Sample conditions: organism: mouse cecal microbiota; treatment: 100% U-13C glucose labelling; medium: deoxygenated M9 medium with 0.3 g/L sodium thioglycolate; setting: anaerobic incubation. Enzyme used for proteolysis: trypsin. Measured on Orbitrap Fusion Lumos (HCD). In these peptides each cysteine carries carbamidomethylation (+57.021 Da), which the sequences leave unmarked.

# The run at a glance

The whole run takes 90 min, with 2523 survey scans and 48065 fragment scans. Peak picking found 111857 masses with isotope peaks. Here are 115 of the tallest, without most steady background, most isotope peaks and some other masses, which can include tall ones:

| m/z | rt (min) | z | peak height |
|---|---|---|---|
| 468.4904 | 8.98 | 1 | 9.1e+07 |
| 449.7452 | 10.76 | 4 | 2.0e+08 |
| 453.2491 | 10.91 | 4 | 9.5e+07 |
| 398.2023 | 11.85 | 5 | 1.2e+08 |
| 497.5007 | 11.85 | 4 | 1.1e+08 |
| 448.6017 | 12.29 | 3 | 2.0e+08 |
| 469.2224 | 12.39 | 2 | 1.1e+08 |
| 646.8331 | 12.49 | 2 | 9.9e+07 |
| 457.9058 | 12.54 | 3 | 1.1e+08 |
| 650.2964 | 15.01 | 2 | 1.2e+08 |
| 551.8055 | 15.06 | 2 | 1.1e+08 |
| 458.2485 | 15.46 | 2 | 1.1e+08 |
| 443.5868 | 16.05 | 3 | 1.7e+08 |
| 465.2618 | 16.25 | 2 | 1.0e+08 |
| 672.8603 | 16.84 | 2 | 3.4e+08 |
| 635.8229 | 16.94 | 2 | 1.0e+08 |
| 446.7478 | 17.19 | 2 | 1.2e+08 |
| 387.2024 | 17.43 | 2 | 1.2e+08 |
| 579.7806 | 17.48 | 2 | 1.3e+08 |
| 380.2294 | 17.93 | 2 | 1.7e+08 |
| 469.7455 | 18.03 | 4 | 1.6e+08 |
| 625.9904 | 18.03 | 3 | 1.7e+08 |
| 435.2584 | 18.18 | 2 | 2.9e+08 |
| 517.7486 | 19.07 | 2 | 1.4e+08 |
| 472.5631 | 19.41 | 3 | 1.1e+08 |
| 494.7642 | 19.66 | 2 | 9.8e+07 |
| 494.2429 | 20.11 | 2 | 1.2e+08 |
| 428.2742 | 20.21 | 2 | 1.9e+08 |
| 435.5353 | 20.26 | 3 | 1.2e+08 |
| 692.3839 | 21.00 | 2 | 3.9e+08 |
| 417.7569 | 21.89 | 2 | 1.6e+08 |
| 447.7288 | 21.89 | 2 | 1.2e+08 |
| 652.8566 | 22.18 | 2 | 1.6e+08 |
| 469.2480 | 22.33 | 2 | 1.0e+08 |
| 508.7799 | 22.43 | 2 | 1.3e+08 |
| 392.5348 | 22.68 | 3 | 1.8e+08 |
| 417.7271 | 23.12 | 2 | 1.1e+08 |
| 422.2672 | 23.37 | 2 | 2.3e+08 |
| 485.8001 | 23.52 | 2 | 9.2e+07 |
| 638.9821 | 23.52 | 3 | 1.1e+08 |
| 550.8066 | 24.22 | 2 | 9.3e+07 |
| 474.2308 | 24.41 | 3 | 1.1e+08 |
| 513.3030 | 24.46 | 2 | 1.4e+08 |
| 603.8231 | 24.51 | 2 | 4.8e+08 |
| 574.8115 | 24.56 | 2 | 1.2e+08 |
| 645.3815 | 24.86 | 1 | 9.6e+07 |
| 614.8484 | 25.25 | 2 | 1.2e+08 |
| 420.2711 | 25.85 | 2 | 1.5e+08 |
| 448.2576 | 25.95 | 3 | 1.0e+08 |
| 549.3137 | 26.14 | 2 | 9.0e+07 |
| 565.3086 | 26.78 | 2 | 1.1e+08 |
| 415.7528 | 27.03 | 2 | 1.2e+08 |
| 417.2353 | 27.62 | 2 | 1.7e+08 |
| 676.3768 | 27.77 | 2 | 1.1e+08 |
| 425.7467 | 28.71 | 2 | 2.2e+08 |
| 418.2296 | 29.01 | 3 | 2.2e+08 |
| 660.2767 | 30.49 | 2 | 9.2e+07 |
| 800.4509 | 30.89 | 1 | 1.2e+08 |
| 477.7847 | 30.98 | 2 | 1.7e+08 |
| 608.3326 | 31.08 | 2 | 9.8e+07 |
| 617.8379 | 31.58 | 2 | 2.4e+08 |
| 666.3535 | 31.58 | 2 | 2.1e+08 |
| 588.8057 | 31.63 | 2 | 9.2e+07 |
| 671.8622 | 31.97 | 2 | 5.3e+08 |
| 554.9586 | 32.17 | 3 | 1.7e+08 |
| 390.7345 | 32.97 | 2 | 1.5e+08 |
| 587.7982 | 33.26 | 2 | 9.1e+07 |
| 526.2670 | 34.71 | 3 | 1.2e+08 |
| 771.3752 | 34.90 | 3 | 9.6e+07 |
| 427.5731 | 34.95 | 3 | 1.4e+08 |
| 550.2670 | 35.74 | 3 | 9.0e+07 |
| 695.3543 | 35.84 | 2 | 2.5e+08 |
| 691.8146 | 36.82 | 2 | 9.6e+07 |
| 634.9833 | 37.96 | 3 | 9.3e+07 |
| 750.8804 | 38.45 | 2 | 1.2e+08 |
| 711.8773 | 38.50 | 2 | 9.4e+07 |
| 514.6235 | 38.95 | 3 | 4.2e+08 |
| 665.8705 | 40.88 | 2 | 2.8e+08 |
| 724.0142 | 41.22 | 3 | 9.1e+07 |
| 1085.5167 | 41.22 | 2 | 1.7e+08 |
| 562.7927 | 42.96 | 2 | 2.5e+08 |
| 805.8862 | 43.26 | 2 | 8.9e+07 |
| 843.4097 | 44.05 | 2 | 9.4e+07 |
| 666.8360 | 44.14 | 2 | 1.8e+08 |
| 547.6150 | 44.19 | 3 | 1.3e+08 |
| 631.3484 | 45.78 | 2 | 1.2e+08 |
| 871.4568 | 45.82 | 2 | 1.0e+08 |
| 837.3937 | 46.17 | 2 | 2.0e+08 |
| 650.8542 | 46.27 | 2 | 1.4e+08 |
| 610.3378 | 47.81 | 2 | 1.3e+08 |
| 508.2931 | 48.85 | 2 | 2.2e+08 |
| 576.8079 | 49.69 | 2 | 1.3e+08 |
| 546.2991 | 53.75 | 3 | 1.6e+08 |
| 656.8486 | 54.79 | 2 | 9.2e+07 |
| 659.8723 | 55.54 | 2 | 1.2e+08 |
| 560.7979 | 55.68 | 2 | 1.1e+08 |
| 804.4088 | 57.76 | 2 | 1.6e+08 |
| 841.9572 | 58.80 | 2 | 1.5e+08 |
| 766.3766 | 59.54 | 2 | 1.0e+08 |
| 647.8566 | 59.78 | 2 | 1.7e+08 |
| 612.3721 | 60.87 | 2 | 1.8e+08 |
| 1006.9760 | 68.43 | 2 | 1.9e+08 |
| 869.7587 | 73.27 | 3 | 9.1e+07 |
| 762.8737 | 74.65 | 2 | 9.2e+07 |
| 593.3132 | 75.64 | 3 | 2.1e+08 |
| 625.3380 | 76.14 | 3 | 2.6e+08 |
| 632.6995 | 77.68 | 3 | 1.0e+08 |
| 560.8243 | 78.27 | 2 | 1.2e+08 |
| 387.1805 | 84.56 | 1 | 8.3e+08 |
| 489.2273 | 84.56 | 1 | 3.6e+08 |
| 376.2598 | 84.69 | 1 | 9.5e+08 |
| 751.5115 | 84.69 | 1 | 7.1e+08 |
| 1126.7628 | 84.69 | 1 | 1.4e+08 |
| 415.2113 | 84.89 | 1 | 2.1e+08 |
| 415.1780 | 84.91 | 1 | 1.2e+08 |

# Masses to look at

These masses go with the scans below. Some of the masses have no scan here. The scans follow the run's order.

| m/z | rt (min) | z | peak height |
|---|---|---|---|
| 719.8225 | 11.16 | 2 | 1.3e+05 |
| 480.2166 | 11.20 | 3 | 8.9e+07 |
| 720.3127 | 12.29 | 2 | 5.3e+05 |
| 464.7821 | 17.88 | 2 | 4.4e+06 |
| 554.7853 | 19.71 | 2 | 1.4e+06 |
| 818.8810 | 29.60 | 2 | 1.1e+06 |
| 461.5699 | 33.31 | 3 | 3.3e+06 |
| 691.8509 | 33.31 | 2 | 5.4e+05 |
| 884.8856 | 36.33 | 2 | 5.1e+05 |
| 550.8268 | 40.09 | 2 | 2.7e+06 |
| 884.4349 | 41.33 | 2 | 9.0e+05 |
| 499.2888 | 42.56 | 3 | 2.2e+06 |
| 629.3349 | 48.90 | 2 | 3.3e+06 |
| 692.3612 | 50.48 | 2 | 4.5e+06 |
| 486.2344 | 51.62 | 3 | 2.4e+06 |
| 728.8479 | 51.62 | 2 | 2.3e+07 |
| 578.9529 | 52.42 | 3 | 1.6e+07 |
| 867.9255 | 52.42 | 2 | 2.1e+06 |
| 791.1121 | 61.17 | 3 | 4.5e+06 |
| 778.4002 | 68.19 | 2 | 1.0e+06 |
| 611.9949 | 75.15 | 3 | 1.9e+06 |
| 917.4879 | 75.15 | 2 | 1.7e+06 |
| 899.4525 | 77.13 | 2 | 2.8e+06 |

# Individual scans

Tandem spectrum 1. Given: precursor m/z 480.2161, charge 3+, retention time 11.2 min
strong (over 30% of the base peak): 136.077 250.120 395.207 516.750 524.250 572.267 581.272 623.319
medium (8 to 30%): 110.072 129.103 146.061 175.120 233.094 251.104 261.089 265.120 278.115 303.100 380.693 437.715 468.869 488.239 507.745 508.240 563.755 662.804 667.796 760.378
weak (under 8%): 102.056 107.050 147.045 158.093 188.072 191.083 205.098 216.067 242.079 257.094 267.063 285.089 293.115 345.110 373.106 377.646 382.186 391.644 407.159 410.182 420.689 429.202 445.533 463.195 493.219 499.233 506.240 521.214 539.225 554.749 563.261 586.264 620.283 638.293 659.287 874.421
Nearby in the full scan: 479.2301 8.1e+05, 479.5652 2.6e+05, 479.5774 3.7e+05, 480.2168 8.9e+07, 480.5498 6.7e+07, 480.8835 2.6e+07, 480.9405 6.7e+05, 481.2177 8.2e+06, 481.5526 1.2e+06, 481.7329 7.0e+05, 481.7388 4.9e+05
Sequence: NYEGTNHVEGYR
Confidence in the match: near certain
Assigned peaks: {"a2": 250.12, "y9++": 516.75, "immonium Y": 136.08, "y10-H2O++": 572.27, "y4": 524.25, "y10++": 581.27, "y5": 623.32, "y3": 395.21, "y6++": 380.69, "y9-NH3++": 508.24, "immonium H": 110.07, "b2-NH3": 261.09, "y1": 175.12, "y9-H2O++": 507.75, "y7++": 437.72, "y6": 760.38, "b2": 278.12, "int. YE-CO": 265.12, "y8++": 488.24, "y11++": 662.80, "immonium E": 102.06, "int. GTNH": 410.18, "y7": 874.42, "b3": 407.16, "y7-NH3++": 429.20, "y1-NH3": 158.09, "y4-H2O": 506.24, "int. YE": 293.12}

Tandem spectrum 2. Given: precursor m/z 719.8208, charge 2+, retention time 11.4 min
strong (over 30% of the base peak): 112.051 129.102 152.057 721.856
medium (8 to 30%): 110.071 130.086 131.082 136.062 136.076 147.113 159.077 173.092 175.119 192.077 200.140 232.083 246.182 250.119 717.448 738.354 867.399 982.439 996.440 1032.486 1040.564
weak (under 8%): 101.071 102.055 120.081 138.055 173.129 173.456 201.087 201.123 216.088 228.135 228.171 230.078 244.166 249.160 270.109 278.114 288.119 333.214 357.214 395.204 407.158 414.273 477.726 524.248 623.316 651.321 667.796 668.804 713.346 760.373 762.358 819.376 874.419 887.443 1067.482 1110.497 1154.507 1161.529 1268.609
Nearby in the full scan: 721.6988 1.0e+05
Same neutral mass as scan 1, in a different charge state and at about the same time. The peaks in common include that scan's b2, b3, y1, y3, y4, y5, y6 and y7.
Sequence: NYEGTNHVEGYR
Confidence in the match: near certain
Assigned peaks: {"immonium Y": 136.08, "y1": 175.12, "a2": 250.12, "y9": 1032.49, "immonium H": 110.07, "immonium E": 102.06, "y7": 874.42, "b2": 278.11, "y6": 760.37, "y4": 524.25, "y3": 395.20, "y10": 1161.53, "y5": 623.32, "b3": 407.16}

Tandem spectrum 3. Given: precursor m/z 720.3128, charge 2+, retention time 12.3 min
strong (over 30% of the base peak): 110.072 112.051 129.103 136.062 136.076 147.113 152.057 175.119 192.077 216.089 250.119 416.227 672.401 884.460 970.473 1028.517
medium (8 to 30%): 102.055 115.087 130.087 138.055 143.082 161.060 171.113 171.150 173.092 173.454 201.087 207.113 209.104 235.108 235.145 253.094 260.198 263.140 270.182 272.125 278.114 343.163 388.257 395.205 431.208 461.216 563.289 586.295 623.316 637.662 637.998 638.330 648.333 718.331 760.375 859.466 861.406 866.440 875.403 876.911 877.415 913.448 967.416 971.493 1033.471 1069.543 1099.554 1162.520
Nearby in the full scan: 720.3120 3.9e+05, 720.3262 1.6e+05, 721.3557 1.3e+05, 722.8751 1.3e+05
Relative to scan 2, the neutral mass is about 0.98 Da heavier. Shared peaks include that scan's b2, y1, y3, y5 and y6. Shifted by that mass: that scan's y7 to 875.40, y9 to 1033.47, y10 to 1162.52.
Sequence: NYEGTN[+0.9840]HVEGYR
Confidence in the match: very likely
Assigned peaks: {"immonium H": 110.07, "immonium Y": 136.08, "y1": 175.12, "a2": 250.12, "y6": 760.38, "b2": 278.11, "y9": 1033.47, "y7": 875.40, "y3": 395.21, "immonium E": 102.06, "y5": 623.32, "y10": 1162.52}

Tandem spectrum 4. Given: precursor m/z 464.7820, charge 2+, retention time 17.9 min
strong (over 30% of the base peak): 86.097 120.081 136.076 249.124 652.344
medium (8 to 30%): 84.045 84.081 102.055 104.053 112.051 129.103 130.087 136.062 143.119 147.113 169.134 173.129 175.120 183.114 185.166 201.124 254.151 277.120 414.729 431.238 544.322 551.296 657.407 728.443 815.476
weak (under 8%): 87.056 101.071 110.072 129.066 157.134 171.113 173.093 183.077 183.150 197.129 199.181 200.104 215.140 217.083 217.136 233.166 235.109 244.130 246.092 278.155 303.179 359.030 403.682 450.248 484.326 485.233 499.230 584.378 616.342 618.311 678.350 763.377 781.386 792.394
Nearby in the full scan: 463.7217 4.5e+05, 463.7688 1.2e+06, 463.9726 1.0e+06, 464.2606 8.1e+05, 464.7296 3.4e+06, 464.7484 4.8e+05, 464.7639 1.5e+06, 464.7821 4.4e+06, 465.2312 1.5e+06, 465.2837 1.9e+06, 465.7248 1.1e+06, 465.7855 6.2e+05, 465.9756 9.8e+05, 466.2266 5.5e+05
Sequence: LSALIQQR
Confidence in the match: near certain
Assigned peaks: {"immonium L/I": 86.10, "y4": 544.32, "y1": 175.12, "y6": 728.44, "b3-H2O": 254.15, "a2": 173.13, "immonium Q-NH3": 84.05, "y7": 815.48, "y3": 431.24, "b2": 201.12, "b2-H2O": 183.11, "y5": 657.41, "y2": 303.18, "immonium Q": 101.07}

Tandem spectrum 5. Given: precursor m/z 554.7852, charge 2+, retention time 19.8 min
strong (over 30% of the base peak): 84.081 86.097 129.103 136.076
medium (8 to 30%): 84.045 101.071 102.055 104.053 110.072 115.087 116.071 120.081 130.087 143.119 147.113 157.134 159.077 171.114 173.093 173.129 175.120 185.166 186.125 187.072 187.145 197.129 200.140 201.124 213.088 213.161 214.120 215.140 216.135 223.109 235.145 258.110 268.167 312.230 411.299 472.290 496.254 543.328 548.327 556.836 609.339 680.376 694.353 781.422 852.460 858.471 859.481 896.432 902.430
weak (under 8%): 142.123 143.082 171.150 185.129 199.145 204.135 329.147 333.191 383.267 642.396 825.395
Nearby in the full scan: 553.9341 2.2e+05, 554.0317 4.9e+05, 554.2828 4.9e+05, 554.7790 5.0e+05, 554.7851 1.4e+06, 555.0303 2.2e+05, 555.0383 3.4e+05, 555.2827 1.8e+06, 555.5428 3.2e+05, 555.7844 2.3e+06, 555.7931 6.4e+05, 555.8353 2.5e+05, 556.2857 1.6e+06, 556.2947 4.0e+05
Sequence: YSDTVAPLSR
Confidence in the match: near certain
Assigned peaks: {"immonium L/I": 86.10, "immonium Y": 136.08, "y1": 175.12, "y5": 543.33, "int. VAP": 268.17, "y4": 472.29, "a2": 223.11, "y8": 858.47, "y6": 642.40}

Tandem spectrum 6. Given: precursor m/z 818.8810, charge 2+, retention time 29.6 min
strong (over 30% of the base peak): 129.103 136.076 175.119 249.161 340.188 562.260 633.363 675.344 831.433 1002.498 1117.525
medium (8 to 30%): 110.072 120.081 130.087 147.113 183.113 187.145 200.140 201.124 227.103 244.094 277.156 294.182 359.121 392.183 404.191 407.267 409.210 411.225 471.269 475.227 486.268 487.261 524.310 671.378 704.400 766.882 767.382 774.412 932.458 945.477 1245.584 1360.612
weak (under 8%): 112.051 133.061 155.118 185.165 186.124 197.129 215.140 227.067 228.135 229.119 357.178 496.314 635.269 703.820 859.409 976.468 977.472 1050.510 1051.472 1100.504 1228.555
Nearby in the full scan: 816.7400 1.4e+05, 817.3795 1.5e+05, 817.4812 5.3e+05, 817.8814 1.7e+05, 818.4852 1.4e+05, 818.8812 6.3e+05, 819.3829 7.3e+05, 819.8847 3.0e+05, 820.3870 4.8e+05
Sequence: YLDQDGNGVLSANDR
Confidence in the match: near certain
Assigned peaks: {"immonium Y": 136.08, "a2": 249.16, "y6": 675.34, "y5": 562.26, "y10": 1002.50, "y8": 831.43, "y1": 175.12, "y11": 1117.53, "b2": 277.16, "y4": 475.23, "y13": 1360.61, "int. DQ": 244.09, "b3": 392.18, "y7": 774.41, "y3": 404.19, "int. DQD": 359.12, "y9": 945.48, "int. LS": 201.12, "y12": 1245.58, "int. LS-H2O": 183.11, "y11-NH3": 1100.50, "b5": 635.27, "int. LDQ": 357.18, "y12-NH3": 1228.56, "int. LD": 229.12}

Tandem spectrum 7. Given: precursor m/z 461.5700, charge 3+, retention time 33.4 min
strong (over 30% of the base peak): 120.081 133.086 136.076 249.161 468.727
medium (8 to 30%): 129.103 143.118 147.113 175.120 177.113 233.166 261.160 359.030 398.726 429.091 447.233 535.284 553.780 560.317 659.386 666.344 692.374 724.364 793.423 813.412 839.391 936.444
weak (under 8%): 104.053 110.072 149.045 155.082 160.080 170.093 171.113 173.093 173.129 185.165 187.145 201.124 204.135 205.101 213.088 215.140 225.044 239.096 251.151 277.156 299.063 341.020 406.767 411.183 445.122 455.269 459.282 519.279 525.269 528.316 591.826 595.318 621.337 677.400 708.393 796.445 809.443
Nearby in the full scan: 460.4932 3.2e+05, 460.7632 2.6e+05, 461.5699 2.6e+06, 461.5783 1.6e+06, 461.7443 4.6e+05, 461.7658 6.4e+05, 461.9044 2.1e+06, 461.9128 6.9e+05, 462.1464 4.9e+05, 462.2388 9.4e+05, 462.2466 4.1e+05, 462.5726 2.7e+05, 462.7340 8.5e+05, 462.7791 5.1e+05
Sequence: YLGLPDEEKYR
Confidence in the match: near certain
Assigned peaks: {"y7++": 468.73, "immonium Y": 136.08, "a2": 249.16, "y7": 936.44, "y6": 839.39, "y5": 724.36, "y1": 175.12, "y9++": 553.78, "y4": 595.32, "b2": 277.16, "y8++": 525.27}
Likely co-fragmented peptide: EALCIHVLGGTGR (3+, m/z 461.58): y5 447.23, y6 560.32, y7 659.39, y8 796.45

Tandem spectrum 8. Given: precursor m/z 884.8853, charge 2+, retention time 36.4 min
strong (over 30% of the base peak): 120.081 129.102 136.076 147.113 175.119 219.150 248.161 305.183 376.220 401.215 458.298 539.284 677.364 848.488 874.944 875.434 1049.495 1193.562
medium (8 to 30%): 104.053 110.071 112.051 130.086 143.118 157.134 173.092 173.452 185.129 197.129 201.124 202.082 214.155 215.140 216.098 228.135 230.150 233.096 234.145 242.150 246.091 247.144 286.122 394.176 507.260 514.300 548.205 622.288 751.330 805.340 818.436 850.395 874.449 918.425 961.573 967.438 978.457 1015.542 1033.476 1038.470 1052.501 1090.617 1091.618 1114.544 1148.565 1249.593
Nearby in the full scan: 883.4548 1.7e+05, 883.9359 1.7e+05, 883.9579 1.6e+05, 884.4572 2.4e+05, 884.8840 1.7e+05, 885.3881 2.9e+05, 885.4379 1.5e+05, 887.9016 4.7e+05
Sequence: MNTNCVAQVEDLCSK
Confidence in the match: near certain
Assigned peaks: {"y1-H2O": 129.10, "y9": 1049.50, "y1": 147.11, "y3": 394.18, "y5": 622.29, "y7": 850.40, "y1-NH3": 130.09, "y10": 1148.57, "y2": 234.15, "y6": 751.33, "y4": 507.26, "b2": 246.09, "immonium M": 104.05, "y8": 978.46}

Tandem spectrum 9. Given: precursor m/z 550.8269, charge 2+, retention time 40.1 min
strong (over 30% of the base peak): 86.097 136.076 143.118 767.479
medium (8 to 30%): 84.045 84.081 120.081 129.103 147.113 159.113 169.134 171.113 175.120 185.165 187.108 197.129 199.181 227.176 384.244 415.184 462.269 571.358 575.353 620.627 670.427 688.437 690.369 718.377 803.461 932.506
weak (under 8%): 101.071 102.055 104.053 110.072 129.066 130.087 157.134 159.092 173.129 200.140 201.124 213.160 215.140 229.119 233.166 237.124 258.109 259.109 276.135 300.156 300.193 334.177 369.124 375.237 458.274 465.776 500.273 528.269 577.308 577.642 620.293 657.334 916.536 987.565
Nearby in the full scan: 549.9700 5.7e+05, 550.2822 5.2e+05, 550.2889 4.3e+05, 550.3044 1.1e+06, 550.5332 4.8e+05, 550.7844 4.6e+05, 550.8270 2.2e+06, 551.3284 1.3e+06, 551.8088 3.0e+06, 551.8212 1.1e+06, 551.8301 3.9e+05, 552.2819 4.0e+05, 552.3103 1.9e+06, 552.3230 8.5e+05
Sequence: IGYPVLVRPS
Confidence in the match: near certain
Assigned peaks: {"immonium L/I": 86.10, "immonium Y": 136.08, "a2": 143.12, "y7": 767.48, "y7++": 384.24, "int. VL-CO": 185.17, "b2": 171.11, "y5": 571.36, "int. PV-CO": 169.13, "int. PV": 197.13, "y6": 670.43, "y4": 458.27, "int. VL": 213.16, "y8++": 465.78, "y9": 987.57, "y7-H2O++": 375.24, "b3": 334.18}

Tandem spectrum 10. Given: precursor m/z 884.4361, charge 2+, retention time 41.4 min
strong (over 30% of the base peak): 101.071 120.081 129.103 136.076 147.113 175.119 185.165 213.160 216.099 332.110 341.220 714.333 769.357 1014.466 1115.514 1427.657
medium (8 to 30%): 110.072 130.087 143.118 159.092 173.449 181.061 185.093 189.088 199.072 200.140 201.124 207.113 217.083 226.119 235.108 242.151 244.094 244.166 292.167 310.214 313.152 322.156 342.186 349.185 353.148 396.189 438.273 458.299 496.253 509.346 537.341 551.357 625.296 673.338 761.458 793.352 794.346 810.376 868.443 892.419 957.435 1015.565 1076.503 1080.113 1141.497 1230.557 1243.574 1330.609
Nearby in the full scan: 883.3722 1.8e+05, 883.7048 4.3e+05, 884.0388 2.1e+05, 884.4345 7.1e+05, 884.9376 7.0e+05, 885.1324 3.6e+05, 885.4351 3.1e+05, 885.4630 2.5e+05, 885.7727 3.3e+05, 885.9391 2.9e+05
Sequence: VIQPSGATGFGQEFSSR
Confidence in the match: near certain
Assigned peaks: {"y14": 1427.66, "a2": 185.17, "int. SGA": 216.10, "y15-H2O++": 769.36, "immonium Q": 101.07, "y14++": 714.33, "y9": 1014.47, "b2": 213.16, "y10": 1115.51, "immonium F": 120.08, "y1": 175.12, "b3": 341.22, "y7": 810.38, "b4": 438.27, "int. IQ": 242.15, "y12": 1243.57, "int. QPS": 313.15, "int. QP": 226.12, "y13": 1330.61, "y4": 496.25, "y7-NH3": 793.35, "y3": 349.19, "y5": 625.30, "int. FS": 235.11, "int. FS-CO": 207.11, "int. PS": 185.09}

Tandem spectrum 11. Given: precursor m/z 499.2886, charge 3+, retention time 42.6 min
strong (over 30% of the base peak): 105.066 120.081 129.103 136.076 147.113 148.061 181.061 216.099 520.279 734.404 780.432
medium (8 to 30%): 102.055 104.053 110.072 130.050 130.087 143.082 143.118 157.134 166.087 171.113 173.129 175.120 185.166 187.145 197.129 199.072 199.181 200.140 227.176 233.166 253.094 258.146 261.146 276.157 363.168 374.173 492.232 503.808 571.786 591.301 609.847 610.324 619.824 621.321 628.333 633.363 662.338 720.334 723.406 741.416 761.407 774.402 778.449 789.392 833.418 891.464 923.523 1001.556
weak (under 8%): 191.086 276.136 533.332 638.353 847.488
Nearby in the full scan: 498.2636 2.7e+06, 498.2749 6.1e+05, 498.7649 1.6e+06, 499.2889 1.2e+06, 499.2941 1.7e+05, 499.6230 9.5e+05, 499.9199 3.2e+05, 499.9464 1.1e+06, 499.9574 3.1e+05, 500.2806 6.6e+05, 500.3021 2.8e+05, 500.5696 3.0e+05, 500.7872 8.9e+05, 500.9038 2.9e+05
Sequence: IFQAIATIEYAKK
Confidence in the match: long shot
Assigned peaks: {"y1-H2O": 129.10, "immonium F": 120.08, "immonium Y": 136.08, "y6-NH3": 734.40, "y1": 147.11, "y5-NH3": 621.32, "y1-NH3": 130.09, "a2": 233.17, "y8": 923.52, "immonium E": 102.06, "y11-NH3++": 609.85, "y5": 638.35}
Likely co-fragmented peptide: SQFLPFEK (2+, m/z 498.26): b2 216.10, y2 276.16, b3 363.17, y4 520.28, y5 633.36, y6 780.43

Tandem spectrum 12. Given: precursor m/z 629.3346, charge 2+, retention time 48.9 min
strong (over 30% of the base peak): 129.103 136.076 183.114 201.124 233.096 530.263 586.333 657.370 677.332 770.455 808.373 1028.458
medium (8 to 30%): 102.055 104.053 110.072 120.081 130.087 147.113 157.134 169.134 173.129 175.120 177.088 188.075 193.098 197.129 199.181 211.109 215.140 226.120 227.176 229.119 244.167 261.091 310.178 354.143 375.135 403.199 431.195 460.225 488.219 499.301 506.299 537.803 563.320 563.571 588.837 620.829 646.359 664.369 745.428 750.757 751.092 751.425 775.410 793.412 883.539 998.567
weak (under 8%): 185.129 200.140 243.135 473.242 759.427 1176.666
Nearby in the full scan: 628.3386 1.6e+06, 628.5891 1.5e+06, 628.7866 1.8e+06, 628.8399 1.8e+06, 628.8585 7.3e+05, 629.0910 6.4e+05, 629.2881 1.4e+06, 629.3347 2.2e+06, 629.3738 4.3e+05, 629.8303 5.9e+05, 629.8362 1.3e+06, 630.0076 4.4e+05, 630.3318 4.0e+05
Sequence: AGMDLLASPNLR
Confidence in the match: near certain
Assigned peaks: {"y6": 657.37, "y7": 770.46, "y5": 586.33, "immonium M": 104.05, "b4": 375.14, "y4": 499.30, "p-NH3++": 620.83, "b5": 488.22, "y1": 175.12, "a5": 460.23, "y8": 883.54, "y9": 998.57}
Likely co-fragmented peptide: EVGYMFGYYK (2+, m/z 628.79): y1 147.11, b2 229.12, y2 310.18, y3 473.24, y4 530.26, y5 677.33, y6 808.37, y8 1028.46

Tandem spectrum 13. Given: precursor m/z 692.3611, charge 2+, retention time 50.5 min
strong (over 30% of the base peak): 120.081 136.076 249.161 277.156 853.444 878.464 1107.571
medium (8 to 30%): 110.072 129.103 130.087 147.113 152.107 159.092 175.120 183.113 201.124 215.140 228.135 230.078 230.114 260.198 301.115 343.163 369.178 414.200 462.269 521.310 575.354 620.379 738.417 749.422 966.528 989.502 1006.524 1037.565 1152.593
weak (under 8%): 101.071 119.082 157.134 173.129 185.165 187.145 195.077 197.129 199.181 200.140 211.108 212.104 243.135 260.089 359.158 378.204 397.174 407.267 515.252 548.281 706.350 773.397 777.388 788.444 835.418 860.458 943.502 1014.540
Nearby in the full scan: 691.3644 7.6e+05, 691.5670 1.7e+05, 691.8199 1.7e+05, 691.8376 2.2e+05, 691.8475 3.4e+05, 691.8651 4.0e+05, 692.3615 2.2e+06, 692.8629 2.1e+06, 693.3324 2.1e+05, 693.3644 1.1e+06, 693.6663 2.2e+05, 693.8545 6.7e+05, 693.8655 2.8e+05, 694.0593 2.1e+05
Sequence: YLTQEEVNFLK
Confidence in the match: near certain
Assigned peaks: {"immonium Y": 136.08, "a2": 249.16, "y9": 1107.57, "immonium F": 120.08, "y7": 878.46, "b2": 277.16, "y1-H2O": 129.10, "y1": 147.11, "int. EVN": 343.16, "int. TQ": 230.11, "y4": 521.31, "y6": 749.42, "y1-NH3": 130.09, "int. LT": 215.14, "y8": 1006.52, "y5": 620.38, "y8-NH3": 989.50, "y2": 260.20, "y3": 407.27, "int. LT-CO": 187.15, "int. TQ-H2O": 212.10, "b3": 378.20, "int. LT-H2O": 197.13, "immonium Q": 101.07, "int. TQE": 359.16, "y7-H2O": 860.46}

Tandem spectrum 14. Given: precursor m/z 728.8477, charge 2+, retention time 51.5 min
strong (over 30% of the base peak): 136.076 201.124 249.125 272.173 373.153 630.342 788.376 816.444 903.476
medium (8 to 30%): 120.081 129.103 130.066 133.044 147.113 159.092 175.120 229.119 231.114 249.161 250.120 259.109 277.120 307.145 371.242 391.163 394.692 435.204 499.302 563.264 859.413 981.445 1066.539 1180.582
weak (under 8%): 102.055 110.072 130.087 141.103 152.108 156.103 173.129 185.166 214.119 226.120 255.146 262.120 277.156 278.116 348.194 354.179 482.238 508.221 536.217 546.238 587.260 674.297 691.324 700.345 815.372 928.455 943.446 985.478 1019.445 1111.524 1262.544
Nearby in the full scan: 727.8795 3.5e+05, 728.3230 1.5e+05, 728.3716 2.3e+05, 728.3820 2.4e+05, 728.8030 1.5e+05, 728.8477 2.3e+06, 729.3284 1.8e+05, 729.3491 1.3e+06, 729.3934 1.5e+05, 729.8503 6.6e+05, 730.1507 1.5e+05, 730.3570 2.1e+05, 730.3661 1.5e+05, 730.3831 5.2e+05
Sequence: EFNYSSVMQVPR
Confidence in the match: near certain
Assigned peaks: {"y8": 903.48, "y7": 816.44, "b3-H2O": 373.15, "immonium Y": 136.08, "y2": 272.17, "a2": 249.13, "y5": 630.34, "immonium F": 120.08, "y9": 1066.54, "b2-H2O": 259.11, "b3": 391.16, "b2": 277.12, "int. NY-CO": 250.12, "y3": 371.24, "y10": 1180.58, "y4": 499.30, "y1": 175.12, "b4-H2O": 536.22, "int. FN": 262.12, "int. NY": 278.12, "y2-NH3": 255.15, "a1": 102.06}

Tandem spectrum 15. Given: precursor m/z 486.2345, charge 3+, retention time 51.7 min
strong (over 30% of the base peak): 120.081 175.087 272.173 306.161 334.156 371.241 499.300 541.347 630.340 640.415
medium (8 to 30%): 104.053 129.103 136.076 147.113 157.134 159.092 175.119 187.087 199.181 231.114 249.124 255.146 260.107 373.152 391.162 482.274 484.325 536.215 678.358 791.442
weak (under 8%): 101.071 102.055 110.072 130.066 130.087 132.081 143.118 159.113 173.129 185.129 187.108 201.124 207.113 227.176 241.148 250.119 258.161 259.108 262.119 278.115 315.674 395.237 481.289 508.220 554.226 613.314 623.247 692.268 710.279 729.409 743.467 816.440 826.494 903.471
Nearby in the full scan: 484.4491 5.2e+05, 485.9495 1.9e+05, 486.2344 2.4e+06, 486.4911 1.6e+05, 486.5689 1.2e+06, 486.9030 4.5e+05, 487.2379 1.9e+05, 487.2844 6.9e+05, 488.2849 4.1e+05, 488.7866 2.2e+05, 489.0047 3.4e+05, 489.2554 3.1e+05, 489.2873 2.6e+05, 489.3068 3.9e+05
Same neutral mass as scan 14, in a different charge state and at about the same time. Shared peaks include that scan's b3, y1, y2, y3, y4, y5, y7 and y8.
Sequence: EFNYSSVMQVPR
Confidence in the match: near certain
Assigned peaks: {"y4": 499.30, "y5": 630.34, "immonium F": 120.08, "y3": 371.24, "y2": 272.17, "immonium Y": 136.08, "b3-H2O": 373.15, "immonium M": 104.05, "y1": 175.12, "y2-NH3": 255.15, "y4-NH3": 482.27, "b4-H2O": 536.22, "int. MQ": 260.11, "a2": 249.12, "b3": 391.16, "int. NY-CO": 250.12, "y4-H2O": 481.29, "y7": 816.44, "y5++": 315.67, "y6": 729.41, "b4": 554.23, "immonium Q": 101.07, "b2-H2O": 259.11, "b5-H2O": 623.25, "int. NY": 278.12, "b6-H2O": 710.28, "int. SV": 187.11, "y5-NH3": 613.31, "int. SV-CO": 159.11, "a1": 102.06, "y8": 903.47, "int. FN": 262.12}

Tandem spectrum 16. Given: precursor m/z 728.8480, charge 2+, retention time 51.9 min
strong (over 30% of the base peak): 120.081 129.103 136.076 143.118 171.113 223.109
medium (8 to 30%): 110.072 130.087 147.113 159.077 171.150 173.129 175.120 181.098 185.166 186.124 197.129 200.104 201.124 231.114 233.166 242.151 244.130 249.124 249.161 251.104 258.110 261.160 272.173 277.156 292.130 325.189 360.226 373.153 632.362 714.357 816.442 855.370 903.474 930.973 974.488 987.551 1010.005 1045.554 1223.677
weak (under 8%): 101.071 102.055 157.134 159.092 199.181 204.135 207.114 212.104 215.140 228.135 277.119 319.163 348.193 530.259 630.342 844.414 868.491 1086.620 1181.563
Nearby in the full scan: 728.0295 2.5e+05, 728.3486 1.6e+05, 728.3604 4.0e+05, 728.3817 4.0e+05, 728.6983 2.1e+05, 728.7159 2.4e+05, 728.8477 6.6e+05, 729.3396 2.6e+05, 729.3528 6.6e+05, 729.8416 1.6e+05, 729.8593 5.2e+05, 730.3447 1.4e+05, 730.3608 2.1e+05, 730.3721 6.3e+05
Same neutral mass as scan 15, in a different charge state and at about the same time. The peaks in common include that scan's y1, y2, y5, y7 and y8.
Sequence: EFNYSSVMQVPR
Confidence in the match: near certain
Assigned peaks: {"immonium Y": 136.08, "immonium F": 120.08, "y8": 903.47, "y1": 175.12, "y2": 272.17, "y7": 816.44, "b3-H2O": 373.15, "a2": 249.12, "int. QVP": 325.19, "y5": 630.34, "immonium Q": 101.07, "b2": 277.12, "a1": 102.06}

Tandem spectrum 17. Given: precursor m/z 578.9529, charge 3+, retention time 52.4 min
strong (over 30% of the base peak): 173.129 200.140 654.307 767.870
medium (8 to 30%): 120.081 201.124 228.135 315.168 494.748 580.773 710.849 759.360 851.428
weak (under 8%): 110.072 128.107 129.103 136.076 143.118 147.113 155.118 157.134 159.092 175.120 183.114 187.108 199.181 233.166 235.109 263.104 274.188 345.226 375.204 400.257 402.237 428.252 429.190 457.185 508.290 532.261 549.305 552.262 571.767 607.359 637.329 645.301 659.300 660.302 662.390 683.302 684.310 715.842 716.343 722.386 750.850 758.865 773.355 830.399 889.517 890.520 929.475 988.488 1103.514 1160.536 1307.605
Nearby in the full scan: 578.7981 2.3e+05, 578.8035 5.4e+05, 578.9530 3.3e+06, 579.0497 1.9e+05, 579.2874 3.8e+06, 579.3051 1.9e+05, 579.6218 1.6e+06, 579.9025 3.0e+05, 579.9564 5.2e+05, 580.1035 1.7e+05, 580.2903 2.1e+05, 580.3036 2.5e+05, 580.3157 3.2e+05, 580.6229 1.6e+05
Sequence: SLNIFGDHEDVYAVR
Confidence in the match: near certain
Assigned peaks: {"a2": 173.13, "y11++": 654.31, "y13++": 767.87, "int. LN-CO": 200.14, "b2": 201.12, "y12++": 710.85, "y10++": 580.77, "b3": 315.17, "y13-NH3++": 759.36, "immonium F": 120.08, "int. LN": 228.14, "y8++": 494.75, "y7": 851.43, "y6": 722.39, "y1": 175.12, "y4": 508.29, "y10": 1160.54, "immonium Y": 136.08, "y5": 607.36, "y8": 988.49, "y11": 1307.61, "y3": 345.23, "b2-H2O": 183.11, "y11-H2O++": 645.30, "y9++": 552.26, "immonium H": 110.07, "int. YA": 235.11, "a4": 400.26, "y10-H2O++": 571.77, "int. NIF": 375.20, "y13-H2O++": 758.87, "b4": 428.25, "int. FGDH": 457.19, "y2": 274.19, "y9": 1103.51}

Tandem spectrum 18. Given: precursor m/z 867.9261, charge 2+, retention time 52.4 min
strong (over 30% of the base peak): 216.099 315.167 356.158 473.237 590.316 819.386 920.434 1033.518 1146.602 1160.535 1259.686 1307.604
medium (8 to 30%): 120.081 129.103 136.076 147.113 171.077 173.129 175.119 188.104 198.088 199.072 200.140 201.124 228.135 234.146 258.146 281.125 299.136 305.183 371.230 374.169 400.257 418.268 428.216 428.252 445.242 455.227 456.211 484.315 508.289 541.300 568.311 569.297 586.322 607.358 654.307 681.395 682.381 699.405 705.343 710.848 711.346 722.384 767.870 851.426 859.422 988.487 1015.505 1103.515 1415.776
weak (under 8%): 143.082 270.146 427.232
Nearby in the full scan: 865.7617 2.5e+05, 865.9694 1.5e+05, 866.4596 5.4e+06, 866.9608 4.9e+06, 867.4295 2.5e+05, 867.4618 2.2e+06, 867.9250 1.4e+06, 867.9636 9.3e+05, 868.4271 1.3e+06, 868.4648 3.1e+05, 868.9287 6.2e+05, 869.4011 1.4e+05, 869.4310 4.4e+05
The same neutral mass as scan 17, in a different charge state and at about the same time. Shared peaks include that scan's y7, y8, y9, y10, y11, y11++, y12++ and y13++.
Sequence: SLNIFGDHEDVYAVR
Confidence in the match: near certain
Assigned peaks: {"b3": 315.17, "y10": 1160.54, "y11": 1307.60, "a2": 173.13, "y8": 988.49, "y11++": 654.31, "b2": 201.12, "y1": 175.12, "y5": 607.36, "y13++": 767.87, "immonium Y": 136.08, "b4": 428.25, "a4": 400.26, "y7": 851.43, "y12++ 13C": 711.35, "immonium F": 120.08, "y12++": 710.85, "y9": 1103.52, "y6": 722.38, "y4": 508.29, "p-NH3++": 859.42}
Likely co-fragmented peptide: NTTGVLLLTNDGDLASK (2+, m/z 866.46): y1 147.11, b2 216.10, y2 234.15, y3 305.18, b4 374.17, y4 418.27, b5 473.24, b6 586.32, y6 590.32, b7 699.41, y7 705.34, y8 819.39, y9 920.43, y10 1033.52, y11 1146.60, y12 1259.69, y14 1415.78

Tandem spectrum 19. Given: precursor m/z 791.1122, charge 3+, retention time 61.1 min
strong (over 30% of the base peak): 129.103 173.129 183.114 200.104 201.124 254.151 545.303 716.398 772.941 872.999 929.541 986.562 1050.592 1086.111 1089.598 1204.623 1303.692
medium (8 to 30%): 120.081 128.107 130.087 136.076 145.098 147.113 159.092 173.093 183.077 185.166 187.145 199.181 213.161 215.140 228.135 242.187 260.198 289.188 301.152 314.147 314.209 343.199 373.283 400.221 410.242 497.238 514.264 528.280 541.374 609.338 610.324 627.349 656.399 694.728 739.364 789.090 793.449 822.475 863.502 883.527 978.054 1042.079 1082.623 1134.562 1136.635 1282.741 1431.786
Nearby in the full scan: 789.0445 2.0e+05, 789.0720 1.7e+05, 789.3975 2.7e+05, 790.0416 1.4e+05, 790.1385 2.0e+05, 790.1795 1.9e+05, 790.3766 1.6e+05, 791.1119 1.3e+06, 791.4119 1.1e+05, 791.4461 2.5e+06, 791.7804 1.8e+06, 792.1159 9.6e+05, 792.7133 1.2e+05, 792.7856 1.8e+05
Sequence: VTAQNLTVIKVDPENNYVLIK
Confidence in the match: near certain
Assigned peaks: {"y15++": 873.00, "a2": 173.13, "y9": 1089.60, "b2": 201.12, "y19++": 1086.11, "y17++": 986.56, "y1-H2O": 129.10, "b3-H2O": 254.15, "b2-H2O": 183.11, "y10": 1204.62, "y16++": 929.54, "y18++": 1050.59, "y9++": 545.30, "y13++": 772.94, "y12++": 716.40, "int. AQ": 200.10, "y11": 1303.69, "immonium Y": 136.08, "y20++": 1136.64, "y1": 147.11, "y3++": 187.15, "y14++": 822.48, "y2": 260.20, "y3": 373.28, "y18-NH3++": 1042.08, "b5-NH3": 497.24, "int. LT": 215.14, "b4": 400.22, "b6": 627.35, "int. KVD": 343.20, "y2-H2O": 242.19, "int. AQN": 314.15, "y7": 863.50, "b5": 514.26, "b6-NH3": 610.32, "int. TAQ": 301.15, "int. NL": 228.14, "y1-NH3": 130.09, "y17-NH3++": 978.05, "b6-H2O": 609.34, "y12": 1431.79, "int. TA-CO": 145.10, "int. TA": 173.09, "b12": 1282.74, "int. LTV": 314.21, "int. VI": 213.16, "int. VI-CO": 185.17}

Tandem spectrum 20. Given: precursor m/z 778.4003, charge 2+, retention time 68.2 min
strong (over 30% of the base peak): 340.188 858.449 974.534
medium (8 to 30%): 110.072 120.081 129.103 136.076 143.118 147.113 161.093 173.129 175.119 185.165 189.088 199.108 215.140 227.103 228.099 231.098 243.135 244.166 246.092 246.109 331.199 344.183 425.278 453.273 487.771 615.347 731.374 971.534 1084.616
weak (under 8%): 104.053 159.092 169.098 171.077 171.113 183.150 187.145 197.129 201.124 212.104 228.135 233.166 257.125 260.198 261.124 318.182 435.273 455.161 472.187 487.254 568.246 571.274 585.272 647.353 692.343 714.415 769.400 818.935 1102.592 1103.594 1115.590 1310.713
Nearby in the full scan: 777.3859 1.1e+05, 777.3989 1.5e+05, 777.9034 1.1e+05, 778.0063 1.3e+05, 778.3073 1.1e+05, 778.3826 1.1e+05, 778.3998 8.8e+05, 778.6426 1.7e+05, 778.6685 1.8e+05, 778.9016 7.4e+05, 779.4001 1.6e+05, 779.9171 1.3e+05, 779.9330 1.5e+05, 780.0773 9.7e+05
Sequence: MNPELIPNPDLFR
Confidence in the match: near certain
Assigned peaks: {"y7": 858.45, "int. PEL": 340.19, "immonium F": 120.08, "y8": 971.53, "y1": 175.12, "int. PELI": 453.27, "b2": 246.09, "y9": 1084.62, "immonium M": 104.05, "b5": 585.27, "y11": 1310.71, "y3": 435.27, "b5-NH3": 568.25, "y5": 647.35, "b4-NH3": 455.16, "b4": 472.19, "p-H2O++": 769.40}

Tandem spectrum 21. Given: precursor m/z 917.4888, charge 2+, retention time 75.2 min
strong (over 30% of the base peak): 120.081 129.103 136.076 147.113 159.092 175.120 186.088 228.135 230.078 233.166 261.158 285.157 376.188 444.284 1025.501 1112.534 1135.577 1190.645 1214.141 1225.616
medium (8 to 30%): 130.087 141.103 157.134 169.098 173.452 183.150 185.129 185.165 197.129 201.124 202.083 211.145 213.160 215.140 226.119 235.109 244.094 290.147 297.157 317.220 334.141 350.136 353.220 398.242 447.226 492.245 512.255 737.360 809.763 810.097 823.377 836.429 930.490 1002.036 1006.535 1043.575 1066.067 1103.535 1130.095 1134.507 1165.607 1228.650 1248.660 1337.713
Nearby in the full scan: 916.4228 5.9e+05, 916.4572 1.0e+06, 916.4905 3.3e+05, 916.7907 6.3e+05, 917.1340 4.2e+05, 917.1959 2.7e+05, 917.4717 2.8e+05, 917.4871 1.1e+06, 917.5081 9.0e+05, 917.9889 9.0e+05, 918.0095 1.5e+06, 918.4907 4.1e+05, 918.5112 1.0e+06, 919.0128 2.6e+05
Sequence: LASNSLIEAVVYADAAAR
Confidence in the match: very likely
Assigned peaks: {"immonium Y": 136.08, "y11": 1135.58, "y1": 175.12, "y12": 1248.66, "y10": 1006.54, "y8": 836.43, "a2": 157.13, "y7": 737.36, "b2": 185.13}

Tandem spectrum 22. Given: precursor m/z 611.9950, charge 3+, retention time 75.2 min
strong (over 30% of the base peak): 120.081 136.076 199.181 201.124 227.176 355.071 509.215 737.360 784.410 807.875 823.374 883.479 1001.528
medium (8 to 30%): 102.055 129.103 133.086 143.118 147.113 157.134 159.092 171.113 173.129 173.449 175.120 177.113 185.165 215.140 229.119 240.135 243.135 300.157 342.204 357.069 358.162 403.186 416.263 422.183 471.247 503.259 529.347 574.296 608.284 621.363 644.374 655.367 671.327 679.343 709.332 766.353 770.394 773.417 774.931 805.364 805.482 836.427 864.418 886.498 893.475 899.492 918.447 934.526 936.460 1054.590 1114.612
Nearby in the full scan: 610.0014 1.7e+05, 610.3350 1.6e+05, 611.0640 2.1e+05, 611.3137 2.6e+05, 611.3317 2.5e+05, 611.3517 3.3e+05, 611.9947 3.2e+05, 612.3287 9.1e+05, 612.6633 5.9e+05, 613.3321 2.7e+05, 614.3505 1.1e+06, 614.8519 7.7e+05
The same neutral mass as scan 21, at another charge and at about the same time. The peaks in common include scan 21's y1, y7 and y8.
Sequence: LASNSLIEAVVYADAAAR
Confidence in the match: very likely
Assigned peaks: {"y7": 737.36, "immonium Y": 136.08, "y6": 574.30, "y8": 836.43, "y1": 175.12, "y5": 503.26, "b9": 899.49, "a2": 157.13, "immonium E": 102.06}

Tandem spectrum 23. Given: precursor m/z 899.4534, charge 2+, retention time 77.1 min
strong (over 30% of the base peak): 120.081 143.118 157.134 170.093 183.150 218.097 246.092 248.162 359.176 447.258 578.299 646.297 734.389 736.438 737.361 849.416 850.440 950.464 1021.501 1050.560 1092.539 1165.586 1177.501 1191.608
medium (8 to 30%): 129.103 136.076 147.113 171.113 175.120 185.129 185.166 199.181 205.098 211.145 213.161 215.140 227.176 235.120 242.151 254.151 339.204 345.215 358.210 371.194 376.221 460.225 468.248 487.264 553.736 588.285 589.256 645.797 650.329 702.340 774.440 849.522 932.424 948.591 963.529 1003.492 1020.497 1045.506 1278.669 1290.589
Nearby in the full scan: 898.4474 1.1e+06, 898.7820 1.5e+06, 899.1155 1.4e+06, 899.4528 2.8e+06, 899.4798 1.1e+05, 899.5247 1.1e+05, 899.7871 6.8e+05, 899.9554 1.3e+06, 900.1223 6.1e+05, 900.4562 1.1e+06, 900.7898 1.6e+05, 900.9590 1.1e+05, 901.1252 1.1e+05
Sequence: FGLSDLDSIISYGASPR
Confidence in the match: near certain
Assigned peaks: {"y8": 850.44, "immonium F": 120.08, "y11": 1165.59, "y7": 737.36, "y10": 1050.56, "y5": 487.26, "immonium Y": 136.08, "b2": 205.10, "y12": 1278.67, "y6": 650.33, "y1": 175.12, "y9": 963.53}

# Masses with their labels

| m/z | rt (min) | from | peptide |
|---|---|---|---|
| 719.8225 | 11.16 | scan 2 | NYEGTNHVEGYR |
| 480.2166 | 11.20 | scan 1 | NYEGTNHVEGYR |
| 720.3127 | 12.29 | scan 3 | NYEGTN[+0.9840]HVEGYR |
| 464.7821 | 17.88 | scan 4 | LSALIQQR |
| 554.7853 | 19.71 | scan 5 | YSDTVAPLSR |
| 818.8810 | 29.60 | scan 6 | YLDQDGNGVLSANDR |
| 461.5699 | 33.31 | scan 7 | YLGLPDEEKYR |
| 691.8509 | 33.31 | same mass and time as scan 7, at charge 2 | YLGLPDEEKYR |
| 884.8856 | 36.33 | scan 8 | MNTNCVAQVEDLCSK |
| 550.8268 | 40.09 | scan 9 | IGYPVLVRPS |
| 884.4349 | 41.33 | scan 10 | VIQPSGATGFGQEFSSR |
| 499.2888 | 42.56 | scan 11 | IFQAIATIEYAKK (only a guess) |
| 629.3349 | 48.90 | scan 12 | AGMDLLASPNLR |
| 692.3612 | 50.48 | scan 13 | YLTQEEVNFLK |
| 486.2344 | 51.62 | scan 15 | EFNYSSVMQVPR |
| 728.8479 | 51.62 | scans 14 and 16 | EFNYSSVMQVPR |
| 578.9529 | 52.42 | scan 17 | SLNIFGDHEDVYAVR |
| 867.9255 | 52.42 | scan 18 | SLNIFGDHEDVYAVR |
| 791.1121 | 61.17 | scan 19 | VTAQNLTVIKVDPENNYVLIK |
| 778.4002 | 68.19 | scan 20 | MNPELIPNPDLFR |
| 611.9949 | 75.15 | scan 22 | LASNSLIEAVVYADAAAR |
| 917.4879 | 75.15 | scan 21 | LASNSLIEAVVYADAAAR |
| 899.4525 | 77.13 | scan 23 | FGLSDLDSIISYGASPR |